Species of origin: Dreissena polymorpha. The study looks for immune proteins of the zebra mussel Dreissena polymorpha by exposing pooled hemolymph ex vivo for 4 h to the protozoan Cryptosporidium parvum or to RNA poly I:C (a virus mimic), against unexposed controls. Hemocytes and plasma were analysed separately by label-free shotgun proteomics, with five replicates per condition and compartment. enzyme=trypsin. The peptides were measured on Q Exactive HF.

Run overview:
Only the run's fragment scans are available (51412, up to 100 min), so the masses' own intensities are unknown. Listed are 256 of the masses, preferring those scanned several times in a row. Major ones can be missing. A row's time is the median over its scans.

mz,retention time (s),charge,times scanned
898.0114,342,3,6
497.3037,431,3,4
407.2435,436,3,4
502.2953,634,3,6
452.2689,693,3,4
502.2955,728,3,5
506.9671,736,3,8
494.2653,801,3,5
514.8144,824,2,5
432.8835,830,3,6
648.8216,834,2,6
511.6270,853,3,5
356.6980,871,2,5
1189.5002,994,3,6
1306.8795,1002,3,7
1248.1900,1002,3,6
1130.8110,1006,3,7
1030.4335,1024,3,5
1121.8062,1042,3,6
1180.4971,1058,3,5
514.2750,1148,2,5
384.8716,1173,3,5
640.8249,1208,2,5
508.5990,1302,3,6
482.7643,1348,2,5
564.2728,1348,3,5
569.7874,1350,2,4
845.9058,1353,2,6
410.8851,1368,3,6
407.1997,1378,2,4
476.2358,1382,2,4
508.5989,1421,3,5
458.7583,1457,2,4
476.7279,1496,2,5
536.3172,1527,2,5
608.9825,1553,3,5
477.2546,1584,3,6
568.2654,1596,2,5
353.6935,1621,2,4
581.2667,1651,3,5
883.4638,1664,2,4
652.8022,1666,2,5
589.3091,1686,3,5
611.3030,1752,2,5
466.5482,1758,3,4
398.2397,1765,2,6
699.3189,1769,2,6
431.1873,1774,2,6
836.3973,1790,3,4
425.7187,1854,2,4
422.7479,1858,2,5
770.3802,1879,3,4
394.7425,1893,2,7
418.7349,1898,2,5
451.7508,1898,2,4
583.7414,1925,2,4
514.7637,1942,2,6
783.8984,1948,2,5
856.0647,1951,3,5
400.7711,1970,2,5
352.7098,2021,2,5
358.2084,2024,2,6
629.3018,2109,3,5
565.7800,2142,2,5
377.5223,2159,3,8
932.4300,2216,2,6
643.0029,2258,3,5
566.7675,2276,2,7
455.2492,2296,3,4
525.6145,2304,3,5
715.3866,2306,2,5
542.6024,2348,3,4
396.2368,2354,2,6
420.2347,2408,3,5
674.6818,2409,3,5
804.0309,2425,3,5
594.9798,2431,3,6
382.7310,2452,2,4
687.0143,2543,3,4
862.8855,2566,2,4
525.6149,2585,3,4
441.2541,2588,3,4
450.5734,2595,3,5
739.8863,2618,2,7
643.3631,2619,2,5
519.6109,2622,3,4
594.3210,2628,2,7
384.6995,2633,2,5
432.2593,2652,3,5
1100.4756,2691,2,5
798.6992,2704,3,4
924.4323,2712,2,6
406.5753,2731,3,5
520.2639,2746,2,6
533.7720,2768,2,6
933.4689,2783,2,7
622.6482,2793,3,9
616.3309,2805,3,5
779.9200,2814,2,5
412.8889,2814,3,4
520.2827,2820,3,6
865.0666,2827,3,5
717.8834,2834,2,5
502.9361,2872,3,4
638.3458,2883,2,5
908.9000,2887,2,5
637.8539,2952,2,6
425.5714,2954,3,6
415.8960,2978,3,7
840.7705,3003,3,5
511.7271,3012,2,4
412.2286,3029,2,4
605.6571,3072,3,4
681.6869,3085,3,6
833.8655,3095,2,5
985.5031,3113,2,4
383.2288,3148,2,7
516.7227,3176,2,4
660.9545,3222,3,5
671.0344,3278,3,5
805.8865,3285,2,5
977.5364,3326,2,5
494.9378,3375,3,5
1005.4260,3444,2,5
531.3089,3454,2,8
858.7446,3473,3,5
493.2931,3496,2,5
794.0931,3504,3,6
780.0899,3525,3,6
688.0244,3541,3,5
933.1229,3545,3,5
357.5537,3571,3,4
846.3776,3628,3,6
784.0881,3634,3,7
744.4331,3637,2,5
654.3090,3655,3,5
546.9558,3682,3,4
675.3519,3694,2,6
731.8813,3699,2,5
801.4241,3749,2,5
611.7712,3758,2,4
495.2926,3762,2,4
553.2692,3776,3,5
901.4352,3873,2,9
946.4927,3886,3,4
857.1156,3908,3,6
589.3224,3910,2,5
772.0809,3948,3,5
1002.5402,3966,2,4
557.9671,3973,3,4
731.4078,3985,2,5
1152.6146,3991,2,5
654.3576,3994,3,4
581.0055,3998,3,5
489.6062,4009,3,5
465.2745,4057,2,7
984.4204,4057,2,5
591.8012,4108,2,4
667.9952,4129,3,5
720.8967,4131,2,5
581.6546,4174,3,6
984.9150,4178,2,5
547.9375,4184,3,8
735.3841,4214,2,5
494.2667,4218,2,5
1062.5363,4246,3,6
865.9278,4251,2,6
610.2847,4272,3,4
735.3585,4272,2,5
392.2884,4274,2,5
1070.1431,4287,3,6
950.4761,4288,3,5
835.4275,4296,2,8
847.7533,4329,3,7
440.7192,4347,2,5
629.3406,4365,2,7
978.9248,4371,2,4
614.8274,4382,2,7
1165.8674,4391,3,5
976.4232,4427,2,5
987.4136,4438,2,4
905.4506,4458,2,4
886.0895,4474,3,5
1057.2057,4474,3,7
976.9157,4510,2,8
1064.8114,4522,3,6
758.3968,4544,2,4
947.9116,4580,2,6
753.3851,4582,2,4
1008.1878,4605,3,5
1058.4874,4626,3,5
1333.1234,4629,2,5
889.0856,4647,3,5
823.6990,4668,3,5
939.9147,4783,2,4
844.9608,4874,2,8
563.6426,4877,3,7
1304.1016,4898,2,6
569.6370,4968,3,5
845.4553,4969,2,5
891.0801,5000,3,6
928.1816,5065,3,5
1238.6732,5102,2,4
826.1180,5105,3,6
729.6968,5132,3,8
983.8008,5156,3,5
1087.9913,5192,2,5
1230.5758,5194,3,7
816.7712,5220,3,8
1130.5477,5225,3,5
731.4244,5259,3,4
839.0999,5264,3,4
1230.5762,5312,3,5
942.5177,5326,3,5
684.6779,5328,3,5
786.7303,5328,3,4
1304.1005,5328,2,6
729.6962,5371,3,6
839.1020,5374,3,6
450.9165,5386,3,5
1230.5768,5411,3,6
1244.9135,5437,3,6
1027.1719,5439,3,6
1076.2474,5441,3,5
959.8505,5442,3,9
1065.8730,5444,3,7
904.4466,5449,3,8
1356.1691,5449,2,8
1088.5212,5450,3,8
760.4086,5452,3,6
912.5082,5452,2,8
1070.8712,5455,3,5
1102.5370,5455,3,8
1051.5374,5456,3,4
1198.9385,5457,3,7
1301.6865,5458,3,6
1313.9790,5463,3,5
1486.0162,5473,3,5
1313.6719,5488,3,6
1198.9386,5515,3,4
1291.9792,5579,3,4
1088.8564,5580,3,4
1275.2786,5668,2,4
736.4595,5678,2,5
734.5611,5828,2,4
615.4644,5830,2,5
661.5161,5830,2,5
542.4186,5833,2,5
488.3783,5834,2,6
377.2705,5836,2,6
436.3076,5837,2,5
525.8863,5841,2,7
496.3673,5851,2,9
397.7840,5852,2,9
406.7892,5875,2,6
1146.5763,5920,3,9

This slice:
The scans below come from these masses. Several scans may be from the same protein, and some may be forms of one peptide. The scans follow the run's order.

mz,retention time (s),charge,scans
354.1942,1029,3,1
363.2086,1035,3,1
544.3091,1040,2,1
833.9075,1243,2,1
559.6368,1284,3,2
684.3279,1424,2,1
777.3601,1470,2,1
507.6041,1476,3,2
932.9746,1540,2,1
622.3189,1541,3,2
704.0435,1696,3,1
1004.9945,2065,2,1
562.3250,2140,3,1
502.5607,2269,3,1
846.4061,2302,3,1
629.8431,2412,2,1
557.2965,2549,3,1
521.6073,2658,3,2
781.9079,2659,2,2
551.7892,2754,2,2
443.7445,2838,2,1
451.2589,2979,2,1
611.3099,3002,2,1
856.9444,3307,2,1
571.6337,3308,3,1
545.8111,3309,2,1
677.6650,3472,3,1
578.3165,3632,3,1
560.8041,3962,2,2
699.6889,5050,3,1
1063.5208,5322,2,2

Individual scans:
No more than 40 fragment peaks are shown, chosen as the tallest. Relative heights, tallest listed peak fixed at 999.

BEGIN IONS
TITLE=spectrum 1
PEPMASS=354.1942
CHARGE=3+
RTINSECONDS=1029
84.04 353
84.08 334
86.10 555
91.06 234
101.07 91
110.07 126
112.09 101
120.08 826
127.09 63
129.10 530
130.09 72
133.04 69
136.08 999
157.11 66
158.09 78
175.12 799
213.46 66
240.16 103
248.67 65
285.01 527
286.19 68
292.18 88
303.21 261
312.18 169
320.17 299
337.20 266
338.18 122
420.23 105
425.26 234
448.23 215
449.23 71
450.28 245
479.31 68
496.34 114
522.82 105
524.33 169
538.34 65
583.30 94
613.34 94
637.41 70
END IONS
Interpreted peaks:
175.12 y1
303.21 y2
450.28 y3
613.34 y4
320.17 b2
448.23 b3
157.11 y1-H2O
158.09 y1-NH3
286.19 y2-NH3
292.18 a2
420.23 a3
84.04 imm. Q-NH3
84.08 imm. K-NH3
101.07 imm. Q
112.09 imm. R-NH3
120.08 imm. F
136.08 imm. Y
Assignment: RYQYFKR 99%
Source protein: Spectrin alpha chain (DPMN_193545, A0A9D4BBQ2)

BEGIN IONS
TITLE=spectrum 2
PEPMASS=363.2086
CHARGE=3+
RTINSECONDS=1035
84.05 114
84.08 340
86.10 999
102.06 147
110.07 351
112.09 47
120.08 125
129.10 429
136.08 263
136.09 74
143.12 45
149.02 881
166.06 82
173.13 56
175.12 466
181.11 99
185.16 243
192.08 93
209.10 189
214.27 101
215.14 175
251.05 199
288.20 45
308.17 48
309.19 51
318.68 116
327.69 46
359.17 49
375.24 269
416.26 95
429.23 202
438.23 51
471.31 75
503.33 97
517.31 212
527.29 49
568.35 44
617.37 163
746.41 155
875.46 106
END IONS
Interpreted peaks:
175.12 y1
288.20 y2
375.24 y3
503.33 y4
617.37 y5
309.19 y5²⁺
746.41 y6
875.46 y7
438.23 y7²⁺
429.23 y7-H2O²⁺
185.16 a2
84.05 imm. E-H2O
84.08 imm. K-NH3
86.10 imm. L/I
102.06 imm. E
112.09 imm. R-NH3
Assignment: VIEENKSLR 99%
Source protein: Uncharacterized protein (DPMN_088340, A0A9D4QX75)

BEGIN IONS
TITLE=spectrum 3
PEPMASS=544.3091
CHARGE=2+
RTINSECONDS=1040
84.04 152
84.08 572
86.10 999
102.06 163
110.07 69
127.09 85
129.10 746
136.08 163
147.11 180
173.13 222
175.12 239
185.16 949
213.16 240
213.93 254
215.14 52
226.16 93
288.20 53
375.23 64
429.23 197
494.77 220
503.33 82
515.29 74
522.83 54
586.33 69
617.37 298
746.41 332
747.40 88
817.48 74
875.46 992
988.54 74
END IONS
Same neutral mass as scan 2, at another charge and at about the same time. The peaks in common include scan 2's y1, y2, y3, y4, y5, y6 and y7.
Interpreted peaks:
175.12 y1
288.20 y2
375.23 y3
503.33 y4
617.37 y5
746.41 y6
875.46 y7
988.54 y8
494.77 y8²⁺
213.16 b2
429.23 y7-H2O²⁺
185.16 a2
84.04 imm. E-H2O
84.08 imm. K-NH3
86.10 imm. L/I
102.06 imm. E
Assignment: VIEENKSLR 99%
Source protein: Uncharacterized protein (DPMN_088340, A0A9D4QX75)

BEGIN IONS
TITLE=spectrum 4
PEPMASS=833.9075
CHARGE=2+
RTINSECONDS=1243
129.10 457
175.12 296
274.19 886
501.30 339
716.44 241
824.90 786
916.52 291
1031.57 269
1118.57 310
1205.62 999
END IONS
Interpreted peaks:
175.12 y1
274.19 y2
916.52 y8
1031.57 y9
1118.57 y10
1205.62 y11
824.90 parent-NH3²⁺
Assignment: QSSSASSDNSAKLEVR via the M+1 peak 90%
Source protein: Uncharacterized protein (DPMN_088340, A0A9D4QX75)

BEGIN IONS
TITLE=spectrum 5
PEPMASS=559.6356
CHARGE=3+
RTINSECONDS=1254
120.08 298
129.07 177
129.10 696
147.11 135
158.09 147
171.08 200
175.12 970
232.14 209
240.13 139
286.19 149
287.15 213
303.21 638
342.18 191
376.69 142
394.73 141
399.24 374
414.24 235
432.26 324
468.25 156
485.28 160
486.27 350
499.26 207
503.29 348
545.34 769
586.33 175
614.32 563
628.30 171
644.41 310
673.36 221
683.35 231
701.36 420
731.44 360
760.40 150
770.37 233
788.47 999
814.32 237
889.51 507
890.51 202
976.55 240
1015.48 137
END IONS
Interpreted peaks:
175.12 y1
303.21 y2
432.26 y3
545.34 y4
644.41 y5
731.44 y6
788.47 y7
394.73 y7²⁺
889.51 y8
976.55 y9
399.24 b3
486.27 b4
614.32 b5
701.36 b6
158.09 y1-NH3
286.19 y2-NH3
414.24 y3-H2O
468.25 b4-H2O
683.35 b6-H2O
342.18 b6-H2O²⁺
770.37 b7-H2O
1015.48 b10-H2O
673.36 a6
Assignment: RLESQSSTGSVLEKR 99%
Source protein: Uncharacterized protein (DPMN_088340, A0A9D4QX75)

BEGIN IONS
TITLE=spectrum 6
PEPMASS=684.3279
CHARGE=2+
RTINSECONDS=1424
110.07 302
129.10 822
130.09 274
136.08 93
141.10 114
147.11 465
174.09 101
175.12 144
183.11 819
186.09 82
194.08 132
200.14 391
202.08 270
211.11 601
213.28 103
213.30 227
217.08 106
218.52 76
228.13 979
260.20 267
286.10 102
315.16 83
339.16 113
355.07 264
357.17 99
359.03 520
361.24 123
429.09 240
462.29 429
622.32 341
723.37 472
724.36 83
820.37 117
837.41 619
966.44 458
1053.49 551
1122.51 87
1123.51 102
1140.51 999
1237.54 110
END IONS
Interpreted peaks:
147.11 y1
260.20 y2
361.24 y3
462.29 y4
622.32 y5
723.37 y6
837.41 y7
966.44 y8
1053.49 y9
1140.51 y10
228.13 b2
315.16 b3
129.10 y1-H2O
130.09 y1-NH3
1122.51 y10-H2O
1123.51 y10-NH3
1237.54 y11-NH3
211.11 b2-NH3
200.14 a2
174.09 internal-NS-CO
202.08 internal-NS
217.08 internal-SE
Assignment: LNSSENTC(cam)TTLK 99%
Source protein: Uncharacterized protein (DPMN_088340, A0A9D4QX75)

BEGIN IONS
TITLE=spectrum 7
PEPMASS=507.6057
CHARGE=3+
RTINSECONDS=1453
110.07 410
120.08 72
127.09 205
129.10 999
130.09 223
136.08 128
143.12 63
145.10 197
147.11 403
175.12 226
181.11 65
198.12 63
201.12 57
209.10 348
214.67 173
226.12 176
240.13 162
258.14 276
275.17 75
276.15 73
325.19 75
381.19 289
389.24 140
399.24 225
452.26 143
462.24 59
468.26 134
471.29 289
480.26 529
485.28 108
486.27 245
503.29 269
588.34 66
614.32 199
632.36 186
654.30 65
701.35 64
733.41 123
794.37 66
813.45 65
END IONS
Compared with scan 5, this peptide measures about 156.09 Da lighter. Recurring here: scan 5's b3, b4, b5 and b6. Shifted by that mass: that scan's y8 to 733.41 (y7 here).
Interpreted peaks:
147.11 y1
276.15 y2
389.24 y3
632.36 y6
733.41 y7
399.24 b3
486.27 b4
614.32 b5
701.35 b6
129.10 y1-H2O
130.09 y1-NH3
258.14 y2-H2O
127.09 b2-NH3²⁺
468.26 b4-H2O
Assignment: RLESQSSTGSVLEK 90%
Source protein: Uncharacterized protein (DPMN_088340, A0A9D4QX75)

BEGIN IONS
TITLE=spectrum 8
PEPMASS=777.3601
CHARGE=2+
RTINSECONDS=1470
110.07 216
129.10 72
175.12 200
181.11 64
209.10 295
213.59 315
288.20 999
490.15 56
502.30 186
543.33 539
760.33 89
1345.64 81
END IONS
Interpreted peaks:
175.12 y1
543.33 y5
1345.64 y12
209.10 b2
181.11 a2
110.07 imm. H
Assignment: HAAEQNNMDPSIAR 60%
Source protein: Exocyst complex component (DPMN_167093, A0A9D4IY01), if the peptide is right

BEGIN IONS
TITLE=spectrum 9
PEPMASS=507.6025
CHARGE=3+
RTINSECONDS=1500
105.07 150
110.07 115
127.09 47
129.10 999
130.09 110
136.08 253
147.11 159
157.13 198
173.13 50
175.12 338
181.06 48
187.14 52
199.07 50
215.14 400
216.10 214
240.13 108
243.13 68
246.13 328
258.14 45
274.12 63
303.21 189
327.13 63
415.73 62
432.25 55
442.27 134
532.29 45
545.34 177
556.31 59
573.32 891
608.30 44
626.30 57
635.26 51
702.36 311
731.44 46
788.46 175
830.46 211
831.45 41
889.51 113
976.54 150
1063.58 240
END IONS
Against scan 5, this peptide measures about 156.10 Da lighter. The peaks in common include scan 5's y1, y2, y3, y4, y6, y7, y8 and y9. Moved by the same mass: scan 5's b3 to 243.13 (b2 here).
Interpreted peaks:
175.12 y1
303.21 y2
432.25 y3
545.34 y4
731.44 y6
788.46 y7
889.51 y8
976.54 y9
1063.58 y10
532.29 y10²⁺
243.13 b2
215.14 a2
Assignment: LESQSSTGSVLEKR 99%
Source protein: Uncharacterized protein (DPMN_088340, A0A9D4QX75)

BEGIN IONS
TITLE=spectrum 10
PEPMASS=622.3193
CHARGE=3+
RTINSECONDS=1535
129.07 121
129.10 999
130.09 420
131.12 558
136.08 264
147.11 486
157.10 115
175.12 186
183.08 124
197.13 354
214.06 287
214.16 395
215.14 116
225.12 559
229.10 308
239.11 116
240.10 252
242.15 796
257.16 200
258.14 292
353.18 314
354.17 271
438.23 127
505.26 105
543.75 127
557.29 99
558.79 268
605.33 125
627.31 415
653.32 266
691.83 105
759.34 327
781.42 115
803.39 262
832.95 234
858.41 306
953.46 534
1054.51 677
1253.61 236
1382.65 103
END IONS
Interpreted peaks:
147.11 y1
438.23 y3
653.32 y5
781.42 y6
953.46 y8
1054.51 y9
1253.61 y11
627.31 y11²⁺
1382.65 y12
691.83 y12²⁺
242.15 b2
129.10 y1-H2O
130.09 y1-NH3
257.16 y2-H2O
258.14 y2-NH3
803.39 y14-H2O²⁺
225.12 b2-NH3
353.18 b3-NH3
214.16 a2
136.08 imm. Y
Assignment: IQQLEAQTGDKSQYQK 99%
Source protein: Uncharacterized protein (DPMN_088340, A0A9D4QX75)

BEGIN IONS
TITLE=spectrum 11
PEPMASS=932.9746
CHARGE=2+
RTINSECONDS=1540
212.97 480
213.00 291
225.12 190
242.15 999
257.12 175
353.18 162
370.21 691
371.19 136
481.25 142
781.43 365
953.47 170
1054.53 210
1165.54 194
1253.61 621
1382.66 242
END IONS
Same neutral mass as scan 10, at another charge and at about the same time. Recurring here: scan 10's b2, y6, y8, y9, y11 and y12.
Interpreted peaks:
781.43 y6
953.47 y8
1054.53 y9
1253.61 y11
1382.66 y12
242.15 b2
370.21 b3
1165.54 y10-NH3
225.12 b2-NH3
353.18 b3-NH3
257.12 internal-QQ
371.19 internal-QLE
Assignment: IQQLEAQTGDKSQYQK 90%
Source protein: Uncharacterized protein (DPMN_088340, A0A9D4QX75)

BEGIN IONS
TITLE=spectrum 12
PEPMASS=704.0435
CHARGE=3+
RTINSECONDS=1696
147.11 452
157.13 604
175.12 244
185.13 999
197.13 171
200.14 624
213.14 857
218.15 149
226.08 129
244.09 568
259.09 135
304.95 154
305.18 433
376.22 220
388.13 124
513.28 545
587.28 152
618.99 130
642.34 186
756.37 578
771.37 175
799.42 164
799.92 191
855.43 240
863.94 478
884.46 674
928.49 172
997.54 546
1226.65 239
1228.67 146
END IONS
Interpreted peaks:
147.11 y1
218.15 y2
305.18 y3
376.22 y4
513.28 y5
756.37 y7
997.54 y9
863.94 y15²⁺
618.99 y16³⁺
185.13 b2
642.34 b6
771.37 b7
884.46 b8
1226.65 b11
799.42 b14²⁺
200.14 y2-H2O
855.43 y15-NH3²⁺
157.13 a2
226.08 internal-NE-H2O
244.09 internal-NE
259.09 internal-EE
388.13 internal-EEE
799.92 b14²⁺ 13C
Assignment: LAAKEEELTQLKNEHASAK 99%
Source protein: Uncharacterized protein (DPMN_088340, A0A9D4QX75)

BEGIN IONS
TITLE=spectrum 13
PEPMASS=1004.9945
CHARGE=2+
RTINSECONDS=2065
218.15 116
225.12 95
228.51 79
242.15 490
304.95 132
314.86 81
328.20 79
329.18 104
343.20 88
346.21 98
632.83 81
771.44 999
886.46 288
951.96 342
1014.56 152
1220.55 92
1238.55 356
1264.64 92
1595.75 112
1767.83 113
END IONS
Interpreted peaks:
218.15 y2
346.21 y3
771.44 y7
886.46 y8
1014.56 y9
1264.64 y11
632.83 y11²⁺
1595.75 y14
1767.83 y16
242.15 b2
343.20 b3
1238.55 b11
328.20 y3-H2O
329.18 y3-NH3
225.12 b2-NH3
1220.55 b11-H2O
Assignment: LQTASDESYKDPTNLQAK 99%
Source protein: Spectrin alpha chain (DPMN_193545, A0A9D4BBQ2)

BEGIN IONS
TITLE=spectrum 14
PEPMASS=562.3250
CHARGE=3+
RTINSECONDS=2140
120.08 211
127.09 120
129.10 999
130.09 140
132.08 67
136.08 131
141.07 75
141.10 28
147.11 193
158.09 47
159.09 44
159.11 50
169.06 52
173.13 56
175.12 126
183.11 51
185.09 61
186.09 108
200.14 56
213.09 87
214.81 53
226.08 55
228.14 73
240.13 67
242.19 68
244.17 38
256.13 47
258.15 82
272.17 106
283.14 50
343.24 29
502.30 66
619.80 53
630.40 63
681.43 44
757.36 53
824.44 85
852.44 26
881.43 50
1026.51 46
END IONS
Interpreted peaks:
147.11 y1
502.30 y4
630.40 y5
242.19 b2
129.10 y1-H2O
130.09 y1-NH3
258.15 y2-NH3
Assignment: LKINTEENLKNLQK 90%
Source protein: Uncharacterized protein (DPMN_088340, A0A9D4QX75)

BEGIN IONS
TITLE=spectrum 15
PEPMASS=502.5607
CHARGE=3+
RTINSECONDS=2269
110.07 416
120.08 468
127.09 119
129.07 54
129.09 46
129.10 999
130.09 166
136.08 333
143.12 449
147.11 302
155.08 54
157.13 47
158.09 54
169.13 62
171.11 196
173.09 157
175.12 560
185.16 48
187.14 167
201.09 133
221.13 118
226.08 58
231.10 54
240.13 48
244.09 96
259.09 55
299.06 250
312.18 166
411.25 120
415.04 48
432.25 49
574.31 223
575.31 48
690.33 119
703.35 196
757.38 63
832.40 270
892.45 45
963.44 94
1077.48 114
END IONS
Interpreted peaks:
175.12 y1
312.18 y2
411.25 y3
574.31 y4
703.35 y5
832.40 y6
963.44 y7
1077.48 y8
171.11 b2
158.09 y1-NH3
143.12 a2
173.09 internal-AE-CO
201.09 internal-AE
226.08 internal-EN-H2O
231.10 internal-EE-CO
244.09 internal-EN
259.09 internal-EE
110.07 imm. H
136.08 imm. Y
Assignment: VAEENMEEYVHR 99%
Source protein: Uncharacterized protein (DPMN_088340, A0A9D4QX75)

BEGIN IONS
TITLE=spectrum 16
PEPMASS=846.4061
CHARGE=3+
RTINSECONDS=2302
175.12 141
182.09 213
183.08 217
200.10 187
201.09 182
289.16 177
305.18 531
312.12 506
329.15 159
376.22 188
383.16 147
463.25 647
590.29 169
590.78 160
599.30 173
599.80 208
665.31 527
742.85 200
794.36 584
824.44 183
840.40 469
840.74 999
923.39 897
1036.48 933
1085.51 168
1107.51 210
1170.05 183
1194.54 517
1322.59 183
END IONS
Interpreted peaks:
305.18 y3
376.22 y4
463.25 y5
665.31 y7
794.36 y8
923.39 y9
1036.48 y10
1107.51 y11
1194.54 y12
1322.59 y13
200.10 b2
329.15 b3
182.09 b2-H2O
183.08 b2-NH3
312.12 b3-NH3
383.16 b4-NH3
1085.51 b10-NH3
599.30 b11-H2O²⁺
599.80 b11-NH3²⁺
742.85 b14-NH3²⁺
840.40 parent-H2O³⁺
840.74 parent-NH3³⁺
201.09 internal-AE
Assignment: QAEAESSRDKLQSALEESDSASAK 99%
Source protein: Uncharacterized protein (DPMN_088340, A0A9D4QX75)

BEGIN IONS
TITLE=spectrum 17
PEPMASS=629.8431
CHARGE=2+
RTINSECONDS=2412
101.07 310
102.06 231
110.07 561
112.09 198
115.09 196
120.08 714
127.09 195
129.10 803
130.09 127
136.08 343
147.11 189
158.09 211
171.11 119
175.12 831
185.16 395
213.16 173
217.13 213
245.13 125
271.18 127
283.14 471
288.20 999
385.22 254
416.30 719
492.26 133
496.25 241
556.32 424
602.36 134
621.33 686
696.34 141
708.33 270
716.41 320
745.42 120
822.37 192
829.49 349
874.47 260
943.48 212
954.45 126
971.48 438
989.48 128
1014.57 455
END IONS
Interpreted peaks:
175.12 y1
288.20 y2
745.42 y6
874.47 y7
989.48 y8
385.22 b3
971.48 b8
158.09 y1-NH3
271.18 y2-NH3
496.25 b4-H2O
954.45 b8-NH3
943.48 a8
621.33 parent-NH3²⁺
101.07 imm. Q
102.06 imm. E
112.09 imm. R-NH3
Assignment: RIDELSQELR 99%
Source protein: Uncharacterized protein (DPMN_088340, A0A9D4QX75)
Likely co-fragmented peptide: FPGQLNADLRK (2+, m/z 629.85): y1 147.11, b2 245.13, y3 416.30, y5 602.36, y7 829.49, y9 1014.57

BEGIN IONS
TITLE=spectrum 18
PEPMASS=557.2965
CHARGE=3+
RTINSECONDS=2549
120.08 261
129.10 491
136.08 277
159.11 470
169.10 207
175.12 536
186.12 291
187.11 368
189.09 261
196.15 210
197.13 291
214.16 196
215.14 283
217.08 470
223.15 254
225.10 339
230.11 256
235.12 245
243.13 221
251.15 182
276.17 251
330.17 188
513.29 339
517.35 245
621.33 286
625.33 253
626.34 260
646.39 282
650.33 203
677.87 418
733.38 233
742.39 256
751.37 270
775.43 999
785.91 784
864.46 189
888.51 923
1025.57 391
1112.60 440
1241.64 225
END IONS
Interpreted peaks:
175.12 y1
276.17 y2
517.35 y4
646.39 y5
775.43 y6
888.51 y7
1025.57 y8
513.29 y8²⁺
1112.60 y9
1241.64 y10
621.33 y10²⁺
677.87 y11²⁺
742.39 y12²⁺
785.91 y13²⁺
187.11 b2
733.38 y12-H2O²⁺
169.10 b2-H2O
159.11 a2
189.09 internal-SE-CO
215.14 internal-EL-CO
217.08 internal-SE
223.15 internal-HI-CO
225.10 internal-SH
243.13 internal-EL
251.15 internal-HI
330.17 internal-SEL
Assignment: VSELESHIEELKTR 99%
Source protein: Uncharacterized protein (DPMN_088340, A0A9D4QX75)

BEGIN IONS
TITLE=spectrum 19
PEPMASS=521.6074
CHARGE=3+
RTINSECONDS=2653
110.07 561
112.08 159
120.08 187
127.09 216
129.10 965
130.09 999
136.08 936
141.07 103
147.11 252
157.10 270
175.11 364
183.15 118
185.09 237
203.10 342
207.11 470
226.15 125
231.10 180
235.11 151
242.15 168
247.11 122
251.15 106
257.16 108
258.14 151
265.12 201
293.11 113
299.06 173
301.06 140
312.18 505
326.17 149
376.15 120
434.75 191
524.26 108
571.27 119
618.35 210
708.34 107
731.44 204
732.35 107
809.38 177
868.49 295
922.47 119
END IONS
Interpreted peaks:
147.11 y1
618.35 y5
731.44 y6
868.49 y7
434.75 y7²⁺
203.10 b2
129.10 y1-H2O
130.09 y1-NH3
257.16 y2-H2O
258.14 y2-NH3
185.09 b2-H2O
175.11 a2
231.10 internal-TE
242.15 internal-LQ
247.11 internal-YT-H2O
251.15 internal-HI
265.12 internal-YT
293.11 internal-EY
110.07 imm. H
136.08 imm. Y
Assignment: TTEYTVHITELQK 90%
Source protein: Uncharacterized protein (DPMN_088340, A0A9D4QX75)

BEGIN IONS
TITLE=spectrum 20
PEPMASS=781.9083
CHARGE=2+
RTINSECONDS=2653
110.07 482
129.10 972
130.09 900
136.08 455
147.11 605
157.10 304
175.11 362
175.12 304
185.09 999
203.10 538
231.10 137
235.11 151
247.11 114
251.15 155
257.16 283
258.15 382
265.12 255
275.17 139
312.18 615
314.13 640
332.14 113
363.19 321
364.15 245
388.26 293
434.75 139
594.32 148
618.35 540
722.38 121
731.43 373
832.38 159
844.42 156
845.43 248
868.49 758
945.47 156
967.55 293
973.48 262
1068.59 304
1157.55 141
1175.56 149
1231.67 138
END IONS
Same neutral mass as scan 19, at another charge and at about the same time. Recurring here: scan 19's b2, y1, y5, y6, y7 and y7²⁺.
Interpreted peaks:
147.11 y1
275.17 y2
388.26 y3
618.35 y5
731.43 y6
868.49 y7
434.75 y7²⁺
967.55 y8
1231.67 y10
203.10 b2
332.14 b3
832.38 b7
945.47 b8
1175.56 b10
129.10 y1-H2O
130.09 y1-NH3
257.16 y2-H2O
258.15 y2-NH3
722.38 y12-H2O²⁺
185.09 b2-H2O
314.13 b3-H2O
1157.55 b10-H2O
175.11 a2
231.10 internal-TE
247.11 internal-YT-H2O
251.15 internal-HI
265.12 internal-YT
110.07 imm. H
136.08 imm. Y
Assignment: TTEYTVHITELQK 99%
Source protein: Uncharacterized protein (DPMN_088340, A0A9D4QX75)

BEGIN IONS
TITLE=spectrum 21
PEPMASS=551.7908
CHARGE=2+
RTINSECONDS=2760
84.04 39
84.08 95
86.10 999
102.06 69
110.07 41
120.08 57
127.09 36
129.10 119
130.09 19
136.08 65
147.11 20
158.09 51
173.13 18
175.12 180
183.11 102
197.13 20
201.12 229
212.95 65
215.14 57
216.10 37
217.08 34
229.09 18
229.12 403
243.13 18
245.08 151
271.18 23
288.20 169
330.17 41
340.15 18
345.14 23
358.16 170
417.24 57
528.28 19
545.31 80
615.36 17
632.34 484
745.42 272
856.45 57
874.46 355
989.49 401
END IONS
Against scan 17, the neutral mass is about 156.10 Da lighter. Recurring here: that scan's y1, y2, y6, y7 and y8. Moved by the same mass: scan 17's b3 to 229.12 (b2 here).
Interpreted peaks:
175.12 y1
288.20 y2
417.24 y3
545.31 y4
632.34 y5
745.42 y6
874.46 y7
989.49 y8
229.12 b2
358.16 b3
158.09 y1-NH3
271.18 y2-NH3
528.28 y4-NH3
856.45 y7-H2O
340.15 b3-H2O
201.12 a2
330.17 a3
215.14 internal-EL-CO
216.10 internal-SQ
217.08 internal-DE-CO
243.13 internal-EL
245.08 internal-DE
345.14 internal-SQE
84.04 imm. E-H2O
86.10 imm. L/I
102.06 imm. E
Assignment: IDELSQELR 99%
Source protein: Uncharacterized protein (DPMN_088340, A0A9D4QX75)

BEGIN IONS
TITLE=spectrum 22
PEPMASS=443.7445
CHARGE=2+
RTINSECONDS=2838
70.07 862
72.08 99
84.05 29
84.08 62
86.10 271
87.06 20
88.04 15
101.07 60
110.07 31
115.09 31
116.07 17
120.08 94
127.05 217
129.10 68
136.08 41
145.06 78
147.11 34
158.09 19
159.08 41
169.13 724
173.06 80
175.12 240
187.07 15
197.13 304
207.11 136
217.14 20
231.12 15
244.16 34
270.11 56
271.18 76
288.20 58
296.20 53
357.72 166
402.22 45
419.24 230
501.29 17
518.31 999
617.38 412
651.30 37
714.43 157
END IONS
Interpreted peaks:
175.12 y1
288.20 y2
419.24 y3
518.31 y4
617.38 y5
714.43 y6
357.72 y6²⁺
173.06 b2
270.11 b3
158.09 y1-NH3
271.18 y2-NH3
402.22 y3-NH3
501.29 y4-NH3
145.06 a2
169.13 internal-PV-CO
197.13 internal-PV
231.12 internal-VM
296.20 internal-PVV
70.07 imm. P
72.08 imm. V
86.10 imm. L/I
88.04 imm. D
Assignment: GDPVVMLR 99%
Source protein: Uncharacterized protein (DPMN_088340, A0A9D4QX75)

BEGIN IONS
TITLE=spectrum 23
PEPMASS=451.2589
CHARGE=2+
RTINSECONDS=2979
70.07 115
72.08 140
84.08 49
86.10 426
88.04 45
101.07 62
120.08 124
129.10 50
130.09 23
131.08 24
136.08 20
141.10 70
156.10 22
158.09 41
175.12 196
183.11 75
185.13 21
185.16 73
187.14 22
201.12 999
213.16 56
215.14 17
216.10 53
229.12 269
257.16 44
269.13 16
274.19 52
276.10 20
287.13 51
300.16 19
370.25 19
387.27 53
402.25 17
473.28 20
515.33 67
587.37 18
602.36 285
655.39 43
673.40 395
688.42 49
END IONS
Interpreted peaks:
175.12 y1
274.19 y2
387.27 y3
515.33 y4
602.36 y5
673.40 y6
229.12 b2
300.16 b3
158.09 y1-NH3
257.16 y2-NH3
370.25 y3-NH3
655.39 y6-H2O
88.04 a1
201.12 a2
185.13 internal-LA
185.16 internal-IV-CO
213.16 internal-IV
216.10 internal-SQ
269.13 internal-ASQ-H2O
287.13 internal-ASQ
72.08 imm. V
86.10 imm. L/I
101.07 imm. Q
Assignment: DLASQIVR 99%
Source protein: Uncharacterized protein (DPMN_088340, A0A9D4QX75)

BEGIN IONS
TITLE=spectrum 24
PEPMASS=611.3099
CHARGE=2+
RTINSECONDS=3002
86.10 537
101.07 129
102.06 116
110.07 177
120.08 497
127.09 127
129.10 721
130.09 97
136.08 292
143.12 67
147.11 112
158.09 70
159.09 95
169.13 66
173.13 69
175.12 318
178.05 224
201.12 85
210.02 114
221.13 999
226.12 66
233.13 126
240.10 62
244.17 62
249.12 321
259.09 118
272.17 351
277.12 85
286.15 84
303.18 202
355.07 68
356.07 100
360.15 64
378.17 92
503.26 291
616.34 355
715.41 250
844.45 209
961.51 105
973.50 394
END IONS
Interpreted peaks:
175.12 y1
303.18 y2
503.26 y4
616.34 y5
715.41 y6
844.45 y7
973.50 y8
249.12 b2
378.17 b3
158.09 y1-NH3
286.15 y2-NH3
360.15 b3-H2O
221.13 a2
259.09 internal-EE
277.12 internal-FE
86.10 imm. L/I
101.07 imm. Q
102.06 imm. E
120.08 imm. F
Assignment: TFEEVIAEQR 99%
Source protein: Uncharacterized protein (DPMN_088340, A0A9D4QX75)

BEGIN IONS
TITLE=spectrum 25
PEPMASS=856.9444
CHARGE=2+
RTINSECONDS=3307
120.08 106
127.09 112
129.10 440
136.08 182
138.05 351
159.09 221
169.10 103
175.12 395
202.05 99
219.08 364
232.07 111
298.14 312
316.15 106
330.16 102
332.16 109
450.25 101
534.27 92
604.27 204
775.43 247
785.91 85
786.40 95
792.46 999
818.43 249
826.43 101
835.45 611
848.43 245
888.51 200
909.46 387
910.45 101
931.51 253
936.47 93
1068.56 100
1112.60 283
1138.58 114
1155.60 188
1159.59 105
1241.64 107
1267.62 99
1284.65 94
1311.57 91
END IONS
Against scan 18, the neutral mass is about 43.01 Da heavier. The peaks in common include that scan's y1. Shifted by that mass: scan 18's y6 to 818.43, y7 to 931.51, y8 to 1068.56, y9 to 1155.60, y10 to 1284.65.
Interpreted peaks:
175.12 y1
818.43 y6
931.51 y7
1068.56 y8
1155.60 y9
1284.65 y10
316.15 b3
1138.58 y9-NH3
1267.62 y10-NH3
169.10 b2-H2O
298.14 b3-H2O
848.43 parent-NH3²⁺
330.16 internal-SEL
Assignment: VSELESHIEELK(carb)TR 70%
Source protein: Uncharacterized protein (DPMN_088340, A0A9D4QX75), if the peptide is right

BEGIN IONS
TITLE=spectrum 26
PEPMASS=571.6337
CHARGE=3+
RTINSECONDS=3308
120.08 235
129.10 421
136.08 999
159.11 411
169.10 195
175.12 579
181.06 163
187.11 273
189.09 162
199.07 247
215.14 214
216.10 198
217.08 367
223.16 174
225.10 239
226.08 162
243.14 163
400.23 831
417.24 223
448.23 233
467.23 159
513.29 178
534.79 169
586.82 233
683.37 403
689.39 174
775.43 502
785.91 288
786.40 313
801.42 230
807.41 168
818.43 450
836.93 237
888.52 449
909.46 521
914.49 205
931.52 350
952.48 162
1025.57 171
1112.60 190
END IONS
Against scan 18, this peptide measures about 43.01 Da heavier. The peaks in common include scan 18's b2 and y1. Moved by the same mass, divided by the ion's charge: scan 18's y5 to 689.39, y6 to 818.43, y7 to 931.52, y8²⁺ to 534.79, y13²⁺ to 807.41.
Interpreted peaks:
175.12 y1
689.39 y5
818.43 y6
931.52 y7
534.79 y8²⁺
807.41 y13²⁺
187.11 b2
448.23 b8²⁺
801.42 y6-NH3
914.49 y7-NH3
169.10 b2-H2O
159.11 a2
467.23 internal-LESH
Assignment: VSELESHIEELK(carb)TR 80%
Source protein: Uncharacterized protein (DPMN_088340, A0A9D4QX75), if the peptide is right

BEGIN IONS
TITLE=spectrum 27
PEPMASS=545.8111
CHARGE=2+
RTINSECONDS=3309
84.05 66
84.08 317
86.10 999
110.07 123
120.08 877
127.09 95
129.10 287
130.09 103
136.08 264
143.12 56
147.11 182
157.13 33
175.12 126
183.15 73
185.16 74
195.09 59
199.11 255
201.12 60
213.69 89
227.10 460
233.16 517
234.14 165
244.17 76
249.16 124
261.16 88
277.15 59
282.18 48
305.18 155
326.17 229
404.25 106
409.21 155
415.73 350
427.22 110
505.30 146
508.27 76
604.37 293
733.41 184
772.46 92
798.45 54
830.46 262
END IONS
Interpreted peaks:
147.11 y1
234.14 y2
305.18 y3
404.25 y4
505.30 y5
604.37 y6
733.41 y7
830.46 y8
415.73 y8²⁺
261.16 b2
129.10 y1-H2O
130.09 y1-NH3
233.16 a2
199.11 internal-PE-CO
201.12 internal-VT
227.10 internal-PE
326.17 internal-PEV
427.22 internal-PEVT
84.05 imm. E-H2O
84.08 imm. K-NH3
86.10 imm. L/I
120.08 imm. F
Assignment: LFPEVTVASK 99%
Source protein: Uncharacterized protein (DPMN_088340, A0A9D4QX75)

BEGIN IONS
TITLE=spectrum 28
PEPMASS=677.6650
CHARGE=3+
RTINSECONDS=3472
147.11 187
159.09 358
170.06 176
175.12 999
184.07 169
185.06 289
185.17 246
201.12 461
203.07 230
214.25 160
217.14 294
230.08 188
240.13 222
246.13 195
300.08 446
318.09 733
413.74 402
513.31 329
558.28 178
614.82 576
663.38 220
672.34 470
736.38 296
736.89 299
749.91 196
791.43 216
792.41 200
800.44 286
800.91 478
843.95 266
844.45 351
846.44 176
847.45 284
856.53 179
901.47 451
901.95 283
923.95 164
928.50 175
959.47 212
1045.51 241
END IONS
Interpreted peaks:
175.12 y1
663.38 y5
791.43 y6
928.50 y7
749.91 y12²⁺
800.44 y13²⁺
843.95 y14²⁺
901.47 y15²⁺
230.08 b2
300.08 internal-DDS-H2O
318.09 internal-DDS
844.45 y14²⁺ 13C
Assignment: NDDSTATRLEHQFELVR 99%
Source protein: Uncharacterized protein (DPMN_163532, A0A9D4ESD2)

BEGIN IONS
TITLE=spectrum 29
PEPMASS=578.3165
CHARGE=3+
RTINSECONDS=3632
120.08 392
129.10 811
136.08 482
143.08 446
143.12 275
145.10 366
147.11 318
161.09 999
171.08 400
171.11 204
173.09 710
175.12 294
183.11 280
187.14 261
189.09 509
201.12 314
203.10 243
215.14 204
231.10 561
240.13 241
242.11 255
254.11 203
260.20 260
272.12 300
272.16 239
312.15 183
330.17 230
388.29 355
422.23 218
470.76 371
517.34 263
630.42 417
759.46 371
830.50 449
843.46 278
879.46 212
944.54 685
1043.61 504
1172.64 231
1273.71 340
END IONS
Interpreted peaks:
147.11 y1
260.20 y2
388.29 y3
517.34 y4
630.42 y5
759.46 y6
830.50 y7
944.54 y8
1043.61 y9
1273.71 y11
189.09 b2
129.10 y1-H2O
171.08 b2-H2O
272.12 b3-H2O
161.09 a2
143.12 internal-AV-CO
145.10 internal-TA-CO
171.11 internal-AV
173.09 internal-TA
183.11 internal-VT-H2O
201.12 internal-VT
203.10 internal-TE-CO
231.10 internal-TE
272.16 internal-TAV
312.15 internal-VTE-H2O
330.17 internal-VTE
Assignment: TSTAVTEVNAELEKLK 99%
Source protein: Uncharacterized protein (DPMN_088340, A0A9D4QX75)

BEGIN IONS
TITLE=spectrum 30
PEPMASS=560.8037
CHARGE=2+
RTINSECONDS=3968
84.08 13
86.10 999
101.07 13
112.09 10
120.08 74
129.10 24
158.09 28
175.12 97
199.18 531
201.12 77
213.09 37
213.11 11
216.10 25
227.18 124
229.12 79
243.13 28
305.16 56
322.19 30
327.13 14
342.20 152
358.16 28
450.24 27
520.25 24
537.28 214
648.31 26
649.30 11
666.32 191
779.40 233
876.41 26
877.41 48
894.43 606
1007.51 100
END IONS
Interpreted peaks:
175.12 y1
322.19 y2
450.24 y3
537.28 y4
666.32 y5
779.40 y6
894.43 y7
1007.51 y8
227.18 b2
342.20 b3
158.09 y1-NH3
305.16 y2-NH3
520.25 y4-NH3
648.31 y5-H2O
877.41 y7-NH3
199.18 a2
201.12 internal-LD-CO
216.10 internal-SQ
229.12 internal-LD
243.13 internal-LE
358.16 internal-DLE
86.10 imm. L/I
101.07 imm. Q
112.09 imm. R-NH3
120.08 imm. F
Assignment: LLDLESQFR 99%
Source protein: Uncharacterized protein (DPMN_088340, A0A9D4QX75)

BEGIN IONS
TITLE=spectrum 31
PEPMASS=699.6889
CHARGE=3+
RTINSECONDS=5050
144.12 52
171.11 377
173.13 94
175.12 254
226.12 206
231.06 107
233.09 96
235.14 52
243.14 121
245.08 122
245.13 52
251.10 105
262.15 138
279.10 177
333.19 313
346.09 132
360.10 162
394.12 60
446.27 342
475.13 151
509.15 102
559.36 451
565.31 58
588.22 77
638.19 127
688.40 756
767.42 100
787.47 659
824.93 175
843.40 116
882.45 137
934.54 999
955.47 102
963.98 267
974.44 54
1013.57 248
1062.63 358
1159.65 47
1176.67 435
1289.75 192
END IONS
Interpreted peaks:
175.12 y1
262.15 y2
333.19 y3
446.27 y4
559.36 y5
688.40 y6
787.47 y7
934.54 y8
1062.63 y9
1176.67 y10
1289.75 y11
767.42 y13²⁺
824.93 y14²⁺
882.45 y15²⁺
963.98 y16²⁺
171.11 b2
245.13 y2-NH3
1159.65 y10-NH3
955.47 y16-NH3²⁺
231.06 internal-DD
245.08 internal-DE
251.10 internal-YD-CO
279.10 internal-YD
346.09 internal-DDD
360.10 internal-DDE
394.12 internal-YDD
475.13 internal-DDDE
509.15 internal-YDDD
Assignment: AVYDDDELNKFVELLASR 99%
Source protein: Exocyst complex component (DPMN_167093, A0A9D4IY01)

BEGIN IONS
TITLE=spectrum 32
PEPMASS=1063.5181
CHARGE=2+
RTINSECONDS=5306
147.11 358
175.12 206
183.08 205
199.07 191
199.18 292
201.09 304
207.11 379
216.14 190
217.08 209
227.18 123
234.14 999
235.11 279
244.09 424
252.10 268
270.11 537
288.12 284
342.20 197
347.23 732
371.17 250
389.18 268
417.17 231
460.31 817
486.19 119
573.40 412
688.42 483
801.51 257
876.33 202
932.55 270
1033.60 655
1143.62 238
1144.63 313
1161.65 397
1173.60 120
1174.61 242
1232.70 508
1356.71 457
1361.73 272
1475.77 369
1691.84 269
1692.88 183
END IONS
Interpreted peaks:
147.11 y1
234.14 y2
347.23 y3
460.31 y4
573.40 y5
688.42 y6
801.51 y7
932.55 y8
1033.60 y9
1161.65 y10
1232.70 y11
1361.73 y12
1475.77 y13
1691.84 y15
201.09 b2
288.12 b3
216.14 y2-H2O
1143.62 y10-H2O
1144.63 y10-NH3
183.08 b2-H2O
270.11 b3-H2O
417.17 b4-H2O
876.33 b8-H2O
199.07 internal-SE-H2O
199.18 internal-IL-CO
207.11 internal-SF-CO
217.08 internal-SE
227.18 internal-IL
235.11 internal-SF
244.09 internal-EN
342.20 internal-IDI
Assignment: EASFSENEAQTMIDILLSK 99%
Source protein: Uncharacterized protein (DPMN_088340, A0A9D4QX75)

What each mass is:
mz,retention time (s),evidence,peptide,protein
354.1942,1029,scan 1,RYQYFKR,Spectrin alpha chain (A0A9D4BBQ2)
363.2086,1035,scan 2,VIEENKSLR,Uncharacterized protein (A0A9D4QX75)
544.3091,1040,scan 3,VIEENKSLR,Uncharacterized protein (A0A9D4QX75)
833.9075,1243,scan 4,QSSSASSDNSAKLEVR via the M+1 peak,Uncharacterized protein (A0A9D4QX75)
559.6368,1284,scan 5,RLESQSSTGSVLEKR,Uncharacterized protein (A0A9D4QX75)
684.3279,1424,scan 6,LNSSENTC(cam)TTLK,Uncharacterized protein (A0A9D4QX75)
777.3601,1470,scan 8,HAAEQNNMDPSIAR (uncertain),"Exocyst complex component (A0A9D4IY01), if the peptide is right"
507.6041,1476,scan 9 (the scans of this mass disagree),LESQSSTGSVLEKR,Uncharacterized protein (A0A9D4QX75)
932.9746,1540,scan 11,IQQLEAQTGDKSQYQK,Uncharacterized protein (A0A9D4QX75)
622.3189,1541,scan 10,IQQLEAQTGDKSQYQK,Uncharacterized protein (A0A9D4QX75)
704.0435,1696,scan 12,LAAKEEELTQLKNEHASAK,Uncharacterized protein (A0A9D4QX75)
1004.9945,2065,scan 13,LQTASDESYKDPTNLQAK,Spectrin alpha chain (A0A9D4BBQ2)
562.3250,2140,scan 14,LKINTEENLKNLQK,Uncharacterized protein (A0A9D4QX75)
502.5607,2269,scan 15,VAEENMEEYVHR,Uncharacterized protein (A0A9D4QX75)
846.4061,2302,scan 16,QAEAESSRDKLQSALEESDSASAK,Uncharacterized protein (A0A9D4QX75)
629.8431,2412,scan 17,RIDELSQELR,Uncharacterized protein (A0A9D4QX75)
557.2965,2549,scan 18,VSELESHIEELKTR,Uncharacterized protein (A0A9D4QX75)
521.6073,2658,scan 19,TTEYTVHITELQK,Uncharacterized protein (A0A9D4QX75)
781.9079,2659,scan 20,TTEYTVHITELQK,Uncharacterized protein (A0A9D4QX75)
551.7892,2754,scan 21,IDELSQELR,Uncharacterized protein (A0A9D4QX75)
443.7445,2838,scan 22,GDPVVMLR,Uncharacterized protein (A0A9D4QX75)
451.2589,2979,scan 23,DLASQIVR,Uncharacterized protein (A0A9D4QX75)
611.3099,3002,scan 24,TFEEVIAEQR,Uncharacterized protein (A0A9D4QX75)
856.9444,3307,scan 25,VSELESHIEELK(carb)TR (uncertain),"Uncharacterized protein (A0A9D4QX75), if the peptide is right"
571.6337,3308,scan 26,VSELESHIEELK(carb)TR (uncertain),"Uncharacterized protein (A0A9D4QX75), if the peptide is right"
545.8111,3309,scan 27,LFPEVTVASK,Uncharacterized protein (A0A9D4QX75)
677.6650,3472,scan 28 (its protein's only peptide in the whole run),NDDSTATRLEHQFELVR,Uncharacterized protein (A0A9D4ESD2) (rests on one peptide)
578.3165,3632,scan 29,TSTAVTEVNAELEKLK,Uncharacterized protein (A0A9D4QX75)
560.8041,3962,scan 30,LLDLESQFR,Uncharacterized protein (A0A9D4QX75)
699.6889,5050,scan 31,AVYDDDELNKFVELLASR,Exocyst complex component (A0A9D4IY01)
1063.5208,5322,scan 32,EASFSENEAQTMIDILLSK,Uncharacterized protein (A0A9D4QX75)

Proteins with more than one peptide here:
- Scans 1 and 13: 2 peptides of Spectrin alpha chain (DPMN_193545, A0A9D4BBQ2). These scans cover residues 48-54 and 67-84 of its 140 residues.
- Scans 2, 3, 4, 5, 6, 7, 9, 10, 11, 12, 14, 15, 16, 17, 18, 19, 20, 21, 22, 23, 24, 27, 29, 30 and 32: 22 peptides of Uncharacterized protein (DPMN_088340, A0A9D4QX75). These scans cover residues 5-14, 115-126, 194-212, 230-237, 318-342, 379-390, 402-425, 486-499, 655-664, 687-740, 777-795, 808-816, 836-864 and 876-883 of its 955 residues. Scans 25 and 26 may belong here too.